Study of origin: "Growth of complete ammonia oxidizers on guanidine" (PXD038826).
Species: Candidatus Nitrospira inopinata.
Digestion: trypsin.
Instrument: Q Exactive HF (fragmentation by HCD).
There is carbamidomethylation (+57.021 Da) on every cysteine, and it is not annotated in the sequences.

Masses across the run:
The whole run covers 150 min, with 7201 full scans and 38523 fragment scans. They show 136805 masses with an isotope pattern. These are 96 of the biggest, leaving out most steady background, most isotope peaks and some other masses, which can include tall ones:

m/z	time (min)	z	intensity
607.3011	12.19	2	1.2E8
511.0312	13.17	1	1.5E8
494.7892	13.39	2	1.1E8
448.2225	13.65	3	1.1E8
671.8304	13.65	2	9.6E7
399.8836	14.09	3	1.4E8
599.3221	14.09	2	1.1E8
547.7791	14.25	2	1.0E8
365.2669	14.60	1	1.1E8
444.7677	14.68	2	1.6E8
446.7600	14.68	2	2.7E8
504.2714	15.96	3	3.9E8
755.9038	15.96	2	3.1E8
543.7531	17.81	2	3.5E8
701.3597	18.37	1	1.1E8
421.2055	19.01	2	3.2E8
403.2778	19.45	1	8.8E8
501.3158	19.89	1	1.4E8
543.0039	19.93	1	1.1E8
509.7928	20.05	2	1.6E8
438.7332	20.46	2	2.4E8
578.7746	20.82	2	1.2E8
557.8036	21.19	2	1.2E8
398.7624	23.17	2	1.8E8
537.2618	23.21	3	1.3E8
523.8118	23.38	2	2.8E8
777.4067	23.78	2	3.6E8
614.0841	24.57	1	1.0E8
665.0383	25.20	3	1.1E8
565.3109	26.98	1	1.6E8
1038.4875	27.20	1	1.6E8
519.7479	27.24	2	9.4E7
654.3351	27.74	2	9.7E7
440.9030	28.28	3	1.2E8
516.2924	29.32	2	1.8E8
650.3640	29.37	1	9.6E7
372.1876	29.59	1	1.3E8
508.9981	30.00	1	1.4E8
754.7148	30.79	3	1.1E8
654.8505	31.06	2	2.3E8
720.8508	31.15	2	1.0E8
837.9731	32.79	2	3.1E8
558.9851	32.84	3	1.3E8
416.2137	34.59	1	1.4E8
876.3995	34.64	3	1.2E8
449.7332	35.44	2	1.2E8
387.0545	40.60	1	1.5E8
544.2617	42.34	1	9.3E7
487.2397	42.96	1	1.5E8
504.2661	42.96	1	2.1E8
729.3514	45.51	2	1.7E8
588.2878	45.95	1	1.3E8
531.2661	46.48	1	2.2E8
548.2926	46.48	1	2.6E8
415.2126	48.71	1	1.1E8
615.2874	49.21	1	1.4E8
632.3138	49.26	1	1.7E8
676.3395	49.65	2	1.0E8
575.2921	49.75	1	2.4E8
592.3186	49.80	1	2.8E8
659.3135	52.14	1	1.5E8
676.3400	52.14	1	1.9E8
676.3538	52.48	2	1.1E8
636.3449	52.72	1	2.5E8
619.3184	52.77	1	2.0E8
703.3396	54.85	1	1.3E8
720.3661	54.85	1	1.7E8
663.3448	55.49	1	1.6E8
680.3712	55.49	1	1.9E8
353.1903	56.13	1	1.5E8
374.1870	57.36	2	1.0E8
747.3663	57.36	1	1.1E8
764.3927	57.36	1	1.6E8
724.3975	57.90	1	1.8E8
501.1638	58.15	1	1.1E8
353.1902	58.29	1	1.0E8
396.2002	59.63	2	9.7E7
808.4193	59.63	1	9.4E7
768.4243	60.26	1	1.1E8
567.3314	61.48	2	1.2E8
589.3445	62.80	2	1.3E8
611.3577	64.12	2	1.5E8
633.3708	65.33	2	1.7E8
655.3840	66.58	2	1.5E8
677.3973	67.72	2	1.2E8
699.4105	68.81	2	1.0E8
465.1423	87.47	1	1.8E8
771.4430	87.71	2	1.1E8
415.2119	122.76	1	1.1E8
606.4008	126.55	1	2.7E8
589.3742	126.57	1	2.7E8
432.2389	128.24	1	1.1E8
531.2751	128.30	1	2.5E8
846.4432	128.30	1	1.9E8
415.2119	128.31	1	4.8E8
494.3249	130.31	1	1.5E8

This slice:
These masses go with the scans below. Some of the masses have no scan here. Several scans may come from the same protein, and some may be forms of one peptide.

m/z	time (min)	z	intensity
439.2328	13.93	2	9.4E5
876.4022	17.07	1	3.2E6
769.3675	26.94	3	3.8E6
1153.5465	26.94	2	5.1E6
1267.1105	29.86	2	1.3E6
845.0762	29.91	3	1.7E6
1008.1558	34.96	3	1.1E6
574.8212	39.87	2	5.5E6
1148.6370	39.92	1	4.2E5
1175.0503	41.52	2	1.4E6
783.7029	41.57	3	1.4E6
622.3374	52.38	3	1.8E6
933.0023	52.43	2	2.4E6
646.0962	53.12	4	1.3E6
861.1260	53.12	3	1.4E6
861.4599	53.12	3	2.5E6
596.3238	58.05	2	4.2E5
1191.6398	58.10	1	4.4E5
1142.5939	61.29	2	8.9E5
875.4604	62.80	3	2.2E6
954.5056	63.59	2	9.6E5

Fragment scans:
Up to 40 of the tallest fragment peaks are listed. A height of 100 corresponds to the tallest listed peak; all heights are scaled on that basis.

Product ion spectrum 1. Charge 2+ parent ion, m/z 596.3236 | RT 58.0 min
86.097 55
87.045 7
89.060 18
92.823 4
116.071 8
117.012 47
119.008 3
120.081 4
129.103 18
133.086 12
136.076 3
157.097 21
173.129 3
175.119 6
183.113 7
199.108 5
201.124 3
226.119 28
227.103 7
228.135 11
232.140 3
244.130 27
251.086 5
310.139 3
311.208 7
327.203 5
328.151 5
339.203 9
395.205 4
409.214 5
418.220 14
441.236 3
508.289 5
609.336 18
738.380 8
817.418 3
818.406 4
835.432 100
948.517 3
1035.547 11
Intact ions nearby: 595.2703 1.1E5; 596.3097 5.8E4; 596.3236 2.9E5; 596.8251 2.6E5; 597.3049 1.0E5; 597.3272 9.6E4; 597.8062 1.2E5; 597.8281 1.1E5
Candidate: [Carbamyl]-LSLPETIYGR (90%)
Marked peaks:
86.097 55 L/I immonium
87.045 7 unassigned
89.060 18 unassigned
92.823 4 unassigned
116.071 8 unassigned
117.012 47 unassigned
119.008 3 unassigned
120.081 4 unassigned
129.103 18 a1
133.086 12 unassigned
136.076 3 Y immonium
157.097 21 b1
173.129 3 internal SL-CO
175.119 6 y1
183.113 7 internal SL-H2O
199.108 5 internal PE-CO
201.124 3 internal SL
226.119 28 b2-H2O
227.103 7 internal PE
228.135 11 unassigned
232.140 3 y2
244.130 27 b2
251.086 5 unassigned
310.139 3 internal PET-H2O
311.208 7 unassigned
327.203 5 unassigned
328.151 5 internal PET
339.203 9 b3-H2O
395.205 4 y3
409.214 5 y7-H2O²⁺
418.220 14 y7²⁺
441.236 3 internal LPET
508.289 5 y4
609.336 18 y5
738.380 8 y6
817.418 3 y7-H2O
818.406 4 y7-NH3
835.432 100 y7
948.517 3 y8
1035.547 11 y9

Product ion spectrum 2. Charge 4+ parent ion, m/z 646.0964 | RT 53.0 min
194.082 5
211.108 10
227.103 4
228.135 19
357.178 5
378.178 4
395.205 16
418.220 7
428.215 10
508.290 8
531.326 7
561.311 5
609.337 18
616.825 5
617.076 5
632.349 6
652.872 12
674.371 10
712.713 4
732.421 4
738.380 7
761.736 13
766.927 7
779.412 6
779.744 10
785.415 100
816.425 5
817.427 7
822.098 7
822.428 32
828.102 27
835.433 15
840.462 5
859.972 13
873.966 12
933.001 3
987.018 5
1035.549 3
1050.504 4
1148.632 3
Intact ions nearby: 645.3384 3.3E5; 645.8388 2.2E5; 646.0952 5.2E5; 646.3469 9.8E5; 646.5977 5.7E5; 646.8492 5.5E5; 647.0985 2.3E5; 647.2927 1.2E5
Against scan 1, this peptide measures about 1389.72 Da heavier. Shared peaks include that scan's y3, y4, y5, y6, y7, y7²⁺ and y9.
Candidate: VQAFDRNAFLDRLSLPETIYGR (99%)
Marked peaks:
194.082 5 unassigned
211.108 10 b2-NH3
227.103 4 internal PE
228.135 19 b2
357.178 5 unassigned
378.178 4 y3-NH3
395.205 16 y3
418.220 7 y7²⁺
428.215 10 unassigned
508.290 8 y4
531.326 7 unassigned
561.311 5 unassigned
609.337 18 y5
616.825 5 unassigned
617.076 5 unassigned
632.349 6 unassigned
652.872 12 y11²⁺
674.371 10 y17³⁺
712.713 4 y18³⁺
732.421 4 unassigned
738.380 7 y6
761.736 13 y19³⁺
766.927 7 y13²⁺
779.412 6 unassigned
779.744 10 unassigned
785.415 100 y20³⁺
816.425 5 unassigned
817.427 7 b14²⁺
822.098 7 unassigned
822.428 32 unassigned
828.102 27 y21³⁺
835.433 15 y7
840.462 5 y14²⁺
859.972 13 unassigned
873.966 12 b15²⁺
933.001 3 y16²⁺
987.018 5 b17²⁺
1035.549 3 y9
1050.504 4 unassigned
1148.632 3 y10

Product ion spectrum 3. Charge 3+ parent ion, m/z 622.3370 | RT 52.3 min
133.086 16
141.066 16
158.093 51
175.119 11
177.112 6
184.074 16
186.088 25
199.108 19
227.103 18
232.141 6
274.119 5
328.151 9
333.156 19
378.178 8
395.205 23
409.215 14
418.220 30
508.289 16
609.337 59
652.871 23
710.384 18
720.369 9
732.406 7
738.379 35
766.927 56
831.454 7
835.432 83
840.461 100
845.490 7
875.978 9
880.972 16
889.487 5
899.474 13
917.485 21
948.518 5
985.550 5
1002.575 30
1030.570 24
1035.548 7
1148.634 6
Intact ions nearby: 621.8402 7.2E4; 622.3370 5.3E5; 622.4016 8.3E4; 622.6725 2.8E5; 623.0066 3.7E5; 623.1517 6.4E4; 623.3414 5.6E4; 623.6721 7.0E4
Compared with scan 2, this peptide measures about 716.37 Da lighter. The peaks in common include scan 2's y6, y7, y7²⁺, y9, y10, y11²⁺, y13²⁺ and y14²⁺.
Candidate: NAFLDRLSLPETIYGR (99%)
Marked peaks:
133.086 16 unassigned
141.066 16 unassigned
158.093 51 a2
175.119 11 y1
177.112 6 unassigned
184.074 16 unassigned
186.088 25 b2
199.108 19 internal PE-CO
227.103 18 internal PE
232.141 6 y2
274.119 5 unassigned
328.151 9 internal PET
333.156 19 b3
378.178 8 y3-NH3
395.205 23 y3
409.215 14 y7-H2O²⁺
418.220 30 y7²⁺
508.289 16 y4
609.337 59 y5
652.871 23 y11²⁺
710.384 18 y12²⁺
720.369 9 y6-H2O
732.406 7 unassigned
738.379 35 y6
766.927 56 y13²⁺
831.454 7 y14-H2O²⁺
835.432 83 y7
840.461 100 y14²⁺
845.490 7 unassigned
875.978 9 y15²⁺
880.972 16 unassigned
889.487 5 a8
899.474 13 b8-H2O
917.485 21 b8
948.518 5 y8
985.550 5 unassigned
1002.575 30 a9
1030.570 24 b9
1035.548 7 y9
1148.634 6 y10

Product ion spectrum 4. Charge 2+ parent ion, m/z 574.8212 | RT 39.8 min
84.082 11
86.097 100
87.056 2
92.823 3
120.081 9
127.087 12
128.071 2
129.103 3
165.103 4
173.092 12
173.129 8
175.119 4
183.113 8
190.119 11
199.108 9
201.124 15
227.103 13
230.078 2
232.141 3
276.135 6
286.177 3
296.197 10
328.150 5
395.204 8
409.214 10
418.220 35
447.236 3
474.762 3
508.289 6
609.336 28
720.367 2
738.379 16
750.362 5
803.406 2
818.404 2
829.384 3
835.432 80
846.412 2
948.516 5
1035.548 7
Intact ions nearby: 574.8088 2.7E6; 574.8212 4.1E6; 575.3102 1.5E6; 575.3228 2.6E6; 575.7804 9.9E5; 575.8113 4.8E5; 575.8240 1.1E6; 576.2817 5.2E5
Relative to scan 1, this peptide measures about 43.00 Da lighter. Recurring here: that scan's y3, y4, y5, y6, y7, y7²⁺, y8 and y9. Moved by the same mass: that scan's b2 to 201.124.
Candidate: LSLPETIYGR (99%)
Marked peaks:
84.082 11 unassigned
86.097 100 L/I immonium
87.056 2 unassigned
92.823 3 unassigned
120.081 9 unassigned
127.087 12 unassigned
128.071 2 unassigned
129.103 3 unassigned
165.103 4 unassigned
173.092 12 unassigned
173.129 8 a2
175.119 4 y1
183.113 8 b2-H2O
190.119 11 unassigned
199.108 9 internal PE-CO
201.124 15 b2
227.103 13 internal PE
230.078 2 unassigned
232.141 3 y2
276.135 6 unassigned
286.177 3 unassigned
296.197 10 b3-H2O
328.150 5 internal PET
395.204 8 y3
409.214 10 y7-H2O²⁺
418.220 35 y7²⁺
447.236 3 unassigned
474.762 3 y8²⁺
508.289 6 y4
609.336 28 y5
720.367 2 y6-H2O
738.379 16 y6
750.362 5 unassigned
803.406 2 unassigned
818.404 2 y7-NH3
829.384 3 unassigned
835.432 80 y7
846.412 2 unassigned
948.516 5 y8
1035.548 7 y9

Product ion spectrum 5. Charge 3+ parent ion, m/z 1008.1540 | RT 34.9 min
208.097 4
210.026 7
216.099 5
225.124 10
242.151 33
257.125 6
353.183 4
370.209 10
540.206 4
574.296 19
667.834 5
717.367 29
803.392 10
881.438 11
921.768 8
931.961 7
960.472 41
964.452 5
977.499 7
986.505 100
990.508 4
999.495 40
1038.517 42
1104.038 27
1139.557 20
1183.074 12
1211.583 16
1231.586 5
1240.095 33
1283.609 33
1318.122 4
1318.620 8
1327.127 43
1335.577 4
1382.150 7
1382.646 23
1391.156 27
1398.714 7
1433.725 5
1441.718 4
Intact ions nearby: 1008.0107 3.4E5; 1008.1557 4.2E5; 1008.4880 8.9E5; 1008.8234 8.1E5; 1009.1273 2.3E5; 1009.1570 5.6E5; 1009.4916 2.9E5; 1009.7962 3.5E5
Candidate: LQQSSGGSAMGVGTGVGDVSGNANRVQAFDR (99%)
Marked peaks:
208.097 4 unassigned
210.026 7 unassigned
216.099 5 internal QS
225.124 10 b2-NH3
242.151 33 b2
257.125 6 internal QQ
353.183 4 b3-NH3
370.209 10 b3
540.206 4 unassigned
574.296 19 unassigned
667.834 5 y12²⁺
717.367 29 y13²⁺
803.392 10 y15²⁺
881.438 11 y17²⁺
921.768 8 unassigned
931.961 7 y18²⁺
960.472 41 y19²⁺
964.452 5 unassigned
977.499 7 unassigned
986.505 100 unassigned
990.508 4 unassigned
999.495 40 unassigned
1038.517 42 y21²⁺
1104.038 27 y22²⁺
1139.557 20 y23²⁺
1183.074 12 y24²⁺
1211.583 16 y25²⁺
1231.586 5 y26-NH3²⁺
1240.095 33 y26²⁺
1283.609 33 y27²⁺
1318.122 4 y28-H2O²⁺
1318.620 8 b15
1327.127 43 y28²⁺
1335.577 4 unassigned
1382.150 7 y29-H2O²⁺
1382.646 23 y29-NH3²⁺
1391.156 27 y29²⁺
1398.714 7 unassigned
1433.725 5 y13
1441.718 4 unassigned

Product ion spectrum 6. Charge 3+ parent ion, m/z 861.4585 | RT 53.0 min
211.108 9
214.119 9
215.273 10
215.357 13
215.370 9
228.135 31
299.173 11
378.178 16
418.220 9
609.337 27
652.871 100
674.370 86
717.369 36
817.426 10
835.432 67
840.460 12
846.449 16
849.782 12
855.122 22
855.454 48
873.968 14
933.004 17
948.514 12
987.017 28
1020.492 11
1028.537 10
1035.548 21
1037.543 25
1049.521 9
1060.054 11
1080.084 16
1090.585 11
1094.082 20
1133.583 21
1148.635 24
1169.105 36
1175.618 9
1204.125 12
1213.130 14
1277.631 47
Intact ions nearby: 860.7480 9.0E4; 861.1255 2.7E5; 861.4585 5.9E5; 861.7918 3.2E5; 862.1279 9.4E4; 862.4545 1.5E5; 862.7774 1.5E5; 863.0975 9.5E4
Candidate: VQAFDRNAFLDRLSLPETIYGR at M+1 (99%)
Marked peaks:
211.108 9 b2-NH3
214.119 9 unassigned
215.273 10 unassigned
215.357 13 unassigned
215.370 9 unassigned
228.135 31 b2
299.173 11 b3
378.178 16 y3-NH3
418.220 9 y7²⁺
609.337 27 y5
652.871 100 y11²⁺
674.370 86 unassigned
717.369 36 b6
817.426 10 b14²⁺
835.432 67 y7
840.460 12 y14²⁺
846.449 16 unassigned
849.782 12 unassigned
855.122 22 prec-H2O³⁺
855.454 48 prec-NH3³⁺
873.968 14 b15²⁺
933.004 17 y16²⁺
948.514 12 y8
987.017 28 b17²⁺
1020.492 11 unassigned
1028.537 10 b18-H2O²⁺
1035.548 21 y9
1037.543 25 b18²⁺
1049.521 9 b9
1060.054 11 y18-NH3²⁺
1080.084 16 unassigned
1090.585 11 unassigned
1094.082 20 b19²⁺
1133.583 21 y19-NH3²⁺
1148.635 24 y10
1169.105 36 y20-NH3²⁺
1175.618 9 b20²⁺
1204.125 12 b21²⁺
1213.130 14 unassigned
1277.631 47 b11

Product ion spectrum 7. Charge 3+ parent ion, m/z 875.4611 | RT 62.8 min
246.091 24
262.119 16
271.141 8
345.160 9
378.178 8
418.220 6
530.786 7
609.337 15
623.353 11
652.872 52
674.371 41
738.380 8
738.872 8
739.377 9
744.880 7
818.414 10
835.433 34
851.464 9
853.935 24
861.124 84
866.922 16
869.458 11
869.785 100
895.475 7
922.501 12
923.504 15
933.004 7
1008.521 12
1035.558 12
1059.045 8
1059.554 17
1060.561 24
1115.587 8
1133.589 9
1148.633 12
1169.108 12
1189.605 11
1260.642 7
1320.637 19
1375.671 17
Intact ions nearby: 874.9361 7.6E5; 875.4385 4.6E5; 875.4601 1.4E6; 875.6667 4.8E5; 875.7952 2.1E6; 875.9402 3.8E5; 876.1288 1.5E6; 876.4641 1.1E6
Candidate: [Carbamyl]-VQAFDRNAFLDRLSLPETIYGR (35%)
Marked peaks:
246.091 24 unassigned
262.119 16 unassigned
271.141 8 b2
345.160 9 unassigned
378.178 8 y3-NH3
418.220 6 y7²⁺
530.786 7 unassigned
609.337 15 y5
623.353 11 unassigned
652.872 52 y11²⁺
674.371 41 unassigned
738.380 8 y6
738.872 8 b12²⁺
739.377 9 b12²⁺ M+1
744.880 7 unassigned
818.414 10 y7-NH3
835.433 34 y7
851.464 9 unassigned
853.935 24 unassigned
861.124 84 unassigned
866.922 16 unassigned
869.458 11 prec-H2O³⁺
869.785 100 prec-NH3³⁺
895.475 7 b15²⁺
922.501 12 unassigned
923.504 15 unassigned
933.004 7 y16²⁺
1008.521 12 b17²⁺
1035.558 12 y9
1059.045 8 b18²⁺
1059.554 17 y18-H2O²⁺
1060.561 24 unassigned
1115.587 8 b19²⁺
1133.589 9 y19-NH3²⁺
1148.633 12 y10
1169.108 12 y20-NH3²⁺
1189.605 11 unassigned
1260.642 7 unassigned
1320.637 19 b11
1375.671 17 unassigned

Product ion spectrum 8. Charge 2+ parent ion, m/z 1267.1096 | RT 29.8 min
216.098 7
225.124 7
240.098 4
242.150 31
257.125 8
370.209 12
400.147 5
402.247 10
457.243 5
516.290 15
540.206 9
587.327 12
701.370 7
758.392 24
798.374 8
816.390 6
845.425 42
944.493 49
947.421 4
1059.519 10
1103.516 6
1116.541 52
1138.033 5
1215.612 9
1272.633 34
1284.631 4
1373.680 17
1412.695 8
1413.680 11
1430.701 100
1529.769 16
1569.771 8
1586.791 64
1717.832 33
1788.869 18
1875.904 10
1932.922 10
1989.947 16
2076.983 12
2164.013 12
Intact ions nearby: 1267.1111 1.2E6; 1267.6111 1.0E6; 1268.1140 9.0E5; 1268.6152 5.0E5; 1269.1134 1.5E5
Relative to scan 5, this peptide measures about 489.24 Da lighter. The peaks in common include scan 5's b2 and b3. Shifted by that mass: that scan's y13 to 944.493 (y9 here).
Candidate: LQQSSGGSAMGVGTGVGDVSGNANRVQ (99%)
Marked peaks:
216.098 7 internal QS
225.124 7 b2-NH3
240.098 4 unassigned
242.150 31 b2
257.125 8 internal QQ
370.209 12 b3
400.147 5 unassigned
402.247 10 y3
457.243 5 b4
516.290 15 y4
540.206 9 unassigned
587.327 12 y5
701.370 7 y6
758.392 24 y7
798.374 8 b9-H2O
816.390 6 b9
845.425 42 y8
944.493 49 y9
947.421 4 b10
1059.519 10 y10
1103.516 6 b12
1116.541 52 y11
1138.033 5 y25-NH3²⁺
1215.612 9 y12
1272.633 34 y13
1284.631 4 unassigned
1373.680 17 y14
1412.695 8 y15-H2O
1413.680 11 y15-NH3
1430.701 100 y15
1529.769 16 y16
1569.771 8 y17-NH3
1586.791 64 y17
1717.832 33 y18
1788.869 18 y19
1875.904 10 y20
1932.922 10 y21
1989.947 16 y22
2076.983 12 y23
2164.013 12 y24

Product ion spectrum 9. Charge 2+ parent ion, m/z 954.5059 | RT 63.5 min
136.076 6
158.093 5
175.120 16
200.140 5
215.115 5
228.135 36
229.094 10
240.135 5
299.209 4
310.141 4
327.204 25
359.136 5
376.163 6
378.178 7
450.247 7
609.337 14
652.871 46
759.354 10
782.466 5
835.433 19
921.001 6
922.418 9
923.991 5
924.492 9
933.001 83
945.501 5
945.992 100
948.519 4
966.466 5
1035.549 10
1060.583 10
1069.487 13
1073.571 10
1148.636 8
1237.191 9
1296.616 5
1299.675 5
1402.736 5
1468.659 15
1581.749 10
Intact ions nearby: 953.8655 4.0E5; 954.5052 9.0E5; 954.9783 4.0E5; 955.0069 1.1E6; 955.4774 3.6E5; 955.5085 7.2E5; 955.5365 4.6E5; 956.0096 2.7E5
Against scan 3, this peptide measures about 43.01 Da heavier. Shared peaks include that scan's y1, y5, y7, y8, y9, y10 and y11²⁺. Shifted by that mass: scan 3's b2 to 229.094, b3 to 376.163, b9 to 1073.571.
Candidate: [Carbamyl]-NAFLDRLSLPETIYGR (80%)
Marked peaks:
136.076 6 Y immonium
158.093 5 y1-NH3
175.120 16 y1
200.140 5 unassigned
215.115 5 y2-NH3
228.135 36 unassigned
229.094 10 b2
240.135 5 unassigned
299.209 4 unassigned
310.141 4 unassigned
327.204 25 unassigned
359.136 5 b3-NH3
376.163 6 b3
378.178 7 y3-NH3
450.247 7 unassigned
609.337 14 y5
652.871 46 y11²⁺
759.354 10 unassigned
782.466 5 unassigned
835.433 19 y7
921.001 6 unassigned
922.418 9 unassigned
923.991 5 unassigned
924.492 9 unassigned
933.001 83 unassigned
945.501 5 prec-H2O²⁺
945.992 100 prec-NH3²⁺
948.519 4 y8
966.466 5 unassigned
1035.549 10 y9
1060.583 10 unassigned
1069.487 13 unassigned
1073.571 10 b9
1148.636 8 y10
1237.191 9 unassigned
1296.616 5 unassigned
1299.675 5 b11
1402.736 5 y12-NH3
1468.659 15 unassigned
1581.749 10 unassigned

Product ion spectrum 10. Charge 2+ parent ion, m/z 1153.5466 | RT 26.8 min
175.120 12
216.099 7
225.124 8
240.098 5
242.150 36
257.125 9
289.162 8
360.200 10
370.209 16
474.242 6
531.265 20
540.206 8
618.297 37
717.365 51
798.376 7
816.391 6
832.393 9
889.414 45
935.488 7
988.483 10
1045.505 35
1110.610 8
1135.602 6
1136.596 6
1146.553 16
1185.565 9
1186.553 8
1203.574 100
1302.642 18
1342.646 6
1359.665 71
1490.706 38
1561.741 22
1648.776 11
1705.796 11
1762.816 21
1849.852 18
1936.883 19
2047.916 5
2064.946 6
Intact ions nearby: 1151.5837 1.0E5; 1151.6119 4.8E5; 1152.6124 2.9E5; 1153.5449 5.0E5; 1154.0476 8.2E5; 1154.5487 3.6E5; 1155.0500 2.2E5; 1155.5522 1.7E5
Relative to scan 8, the neutral mass is about 227.13 Da lighter. The peaks in common include that scan's b2, b3 and b9. Moved by the same mass: that scan's y3 to 175.120 (y1 here), y4 to 289.162 (y2 here), y5 to 360.200 (y3 here), y6 to 474.242 (y4 here), y7 to 531.265 (y5 here).
Candidate: LQQSSGGSAMGVGTGVGDVSGNANR (99%)
Marked peaks:
175.120 12 y1
216.099 7 internal QS
225.124 8 b2-NH3
240.098 5 unassigned
242.150 36 b2
257.125 9 internal QQ
289.162 8 y2
360.200 10 y3
370.209 16 b3
474.242 6 y4
531.265 20 y5
540.206 8 unassigned
618.297 37 y6
717.365 51 y7
798.376 7 b9-H2O
816.391 6 b9
832.393 9 y8
889.414 45 y9
935.488 7 unassigned
988.483 10 y10
1045.505 35 y11
1110.610 8 unassigned
1135.602 6 unassigned
1136.596 6 unassigned
1146.553 16 y12
1185.565 9 y13-H2O
1186.553 8 y13-NH3
1203.574 100 y13
1302.642 18 y14
1342.646 6 y15-NH3
1359.665 71 y15
1490.706 38 y16
1561.741 22 y17
1648.776 11 y18
1705.796 11 y19
1762.816 21 y20
1849.852 18 y21
1936.883 19 y22
2047.916 5 y23-NH3
2064.946 6 y23

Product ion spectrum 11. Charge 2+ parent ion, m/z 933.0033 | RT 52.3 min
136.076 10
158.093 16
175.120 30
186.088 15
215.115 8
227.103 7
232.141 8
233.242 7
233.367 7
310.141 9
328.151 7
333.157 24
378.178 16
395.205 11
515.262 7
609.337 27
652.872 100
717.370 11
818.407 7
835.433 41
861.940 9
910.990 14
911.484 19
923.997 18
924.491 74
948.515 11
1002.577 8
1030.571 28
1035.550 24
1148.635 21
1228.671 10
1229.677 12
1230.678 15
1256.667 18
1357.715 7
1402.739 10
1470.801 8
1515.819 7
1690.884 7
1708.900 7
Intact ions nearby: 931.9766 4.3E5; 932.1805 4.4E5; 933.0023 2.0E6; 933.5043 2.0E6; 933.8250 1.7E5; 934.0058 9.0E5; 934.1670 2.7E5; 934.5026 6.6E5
Same neutral mass as scan 3, in a different charge state and at about the same time. Shared peaks include that scan's y2, y3, y5, y7, y8, y9, y10 and y11²⁺.
Candidate: NAFLDRLSLPETIYGR (99%)
Marked peaks:
136.076 10 Y immonium
158.093 16 a2
175.120 30 y1
186.088 15 b2
215.115 8 y2-NH3
227.103 7 internal PE
232.141 8 y2
233.242 7 unassigned
233.367 7 unassigned
310.141 9 internal PET-H2O
328.151 7 internal PET
333.157 24 b3
378.178 16 y3-NH3
395.205 11 y3
515.262 7 unassigned
609.337 27 y5
652.872 100 y11²⁺
717.370 11 b6
818.407 7 y7-NH3
835.433 41 y7
861.940 9 unassigned
910.990 14 unassigned
911.484 19 unassigned
923.997 18 prec-H2O²⁺
924.491 74 prec-NH3²⁺
948.515 11 y8
1002.577 8 a9
1030.571 28 b9
1035.550 24 y9
1148.635 21 y10
1228.671 10 a11
1229.677 12 a11 M+1
1230.678 15 a11 M+2
1256.667 18 b11
1357.715 7 b12
1402.739 10 y12-NH3
1470.801 8 b13
1515.819 7 y13-NH3
1690.884 7 b15
1708.900 7 unassigned

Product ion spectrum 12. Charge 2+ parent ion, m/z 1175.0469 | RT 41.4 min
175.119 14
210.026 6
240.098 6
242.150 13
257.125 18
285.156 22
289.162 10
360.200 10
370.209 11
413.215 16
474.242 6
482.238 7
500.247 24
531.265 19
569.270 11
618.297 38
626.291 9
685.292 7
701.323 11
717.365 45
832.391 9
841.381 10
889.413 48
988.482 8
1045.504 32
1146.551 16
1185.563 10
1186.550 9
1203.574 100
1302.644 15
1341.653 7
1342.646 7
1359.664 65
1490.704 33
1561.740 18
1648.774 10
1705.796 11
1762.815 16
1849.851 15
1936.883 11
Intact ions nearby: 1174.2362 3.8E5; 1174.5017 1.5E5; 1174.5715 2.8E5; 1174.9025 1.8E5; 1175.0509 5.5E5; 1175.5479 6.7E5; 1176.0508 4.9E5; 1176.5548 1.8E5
Relative to scan 10, this peptide measures about 43.00 Da heavier. Shared peaks include scan 10's y15, y16, y17, y18, y19, y20, y21 and y22. Shifted by that mass: that scan's b2 to 285.156, b3 to 413.215.
Candidate: [Carbamyl]-LQQSSGGSAMGVGTGVGDVSGNANR (85%)
Marked peaks:
175.119 14 y1
210.026 6 unassigned
240.098 6 unassigned
242.150 13 unassigned
257.125 18 internal QQ
285.156 22 b2
289.162 10 y2
360.200 10 y3
370.209 11 unassigned
413.215 16 b3
474.242 6 y4
482.238 7 b4-H2O
500.247 24 b4
531.265 19 y5
569.270 11 b5-H2O
618.297 38 y6
626.291 9 b6-H2O
685.292 7 unassigned
701.323 11 b7
717.365 45 y7
832.391 9 y8
841.381 10 b9-H2O
889.413 48 y9
988.482 8 y10
1045.504 32 y11
1146.551 16 y12
1185.563 10 y13-H2O
1186.550 9 y13-NH3
1203.574 100 y13
1302.644 15 y14
1341.653 7 y15-H2O
1342.646 7 y15-NH3
1359.664 65 y15
1490.704 33 y16
1561.740 18 y17
1648.774 10 y18
1705.796 11 y19
1762.815 16 y20
1849.851 15 y21
1936.883 11 y22

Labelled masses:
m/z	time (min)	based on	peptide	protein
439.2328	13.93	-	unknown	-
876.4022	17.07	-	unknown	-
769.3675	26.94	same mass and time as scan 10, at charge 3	LQQSSGGSAMGVGTGVGDVSGNANR	Uncharacterized protein (A0A0S4KTS7)
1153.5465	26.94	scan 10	LQQSSGGSAMGVGTGVGDVSGNANR	Uncharacterized protein (A0A0S4KTS7)
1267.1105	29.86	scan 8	LQQSSGGSAMGVGTGVGDVSGNANRVQ	Uncharacterized protein (A0A0S4KTS7)
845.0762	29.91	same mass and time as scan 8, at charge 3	LQQSSGGSAMGVGTGVGDVSGNANRVQ	Uncharacterized protein (A0A0S4KTS7)
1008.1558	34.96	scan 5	LQQSSGGSAMGVGTGVGDVSGNANRVQAFDR	Uncharacterized protein (A0A0S4KTS7)
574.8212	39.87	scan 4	LSLPETIYGR	Uncharacterized protein (A0A0S4KTS7)
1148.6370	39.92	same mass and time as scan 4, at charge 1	LSLPETIYGR	Uncharacterized protein (A0A0S4KTS7)
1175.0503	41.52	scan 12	[Carbamyl]-LQQSSGGSAMGVGTGVGDVSGNANR	Uncharacterized protein (A0A0S4KTS7)
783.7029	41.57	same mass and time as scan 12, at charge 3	[Carbamyl]-LQQSSGGSAMGVGTGVGDVSGNANR	Uncharacterized protein (A0A0S4KTS7)
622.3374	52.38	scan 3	NAFLDRLSLPETIYGR	Uncharacterized protein (A0A0S4KTS7)
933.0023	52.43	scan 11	NAFLDRLSLPETIYGR	Uncharacterized protein (A0A0S4KTS7)
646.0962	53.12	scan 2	VQAFDRNAFLDRLSLPETIYGR	Uncharacterized protein (A0A0S4KTS7)
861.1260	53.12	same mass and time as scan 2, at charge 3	VQAFDRNAFLDRLSLPETIYGR	Uncharacterized protein (A0A0S4KTS7)
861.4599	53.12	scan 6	VQAFDRNAFLDRLSLPETIYGR at M+1	Uncharacterized protein (A0A0S4KTS7)
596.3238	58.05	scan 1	[Carbamyl]-LSLPETIYGR	Uncharacterized protein (A0A0S4KTS7)
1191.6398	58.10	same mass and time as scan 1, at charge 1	[Carbamyl]-LSLPETIYGR	Uncharacterized protein (A0A0S4KTS7)
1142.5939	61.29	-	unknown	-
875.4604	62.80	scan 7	[Carbamyl]-VQAFDRNAFLDRLSLPETIYGR (only a guess)	Uncharacterized protein (A0A0S4KTS7), if the peptide is right
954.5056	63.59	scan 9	[Carbamyl]-NAFLDRLSLPETIYGR (uncertain)	Uncharacterized protein (A0A0S4KTS7), if the peptide is right

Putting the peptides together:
- Scans 1, 2, 3, 4, 5, 6, 8, 10, 11 and 12: 6 peptides of Uncharacterized protein (NITINOP_2473, A0A0S4KTS7, Candidatus Nitrospira). These scans cover residues 26-72 of its 249 residues. Scans 7 and 9 may belong here too.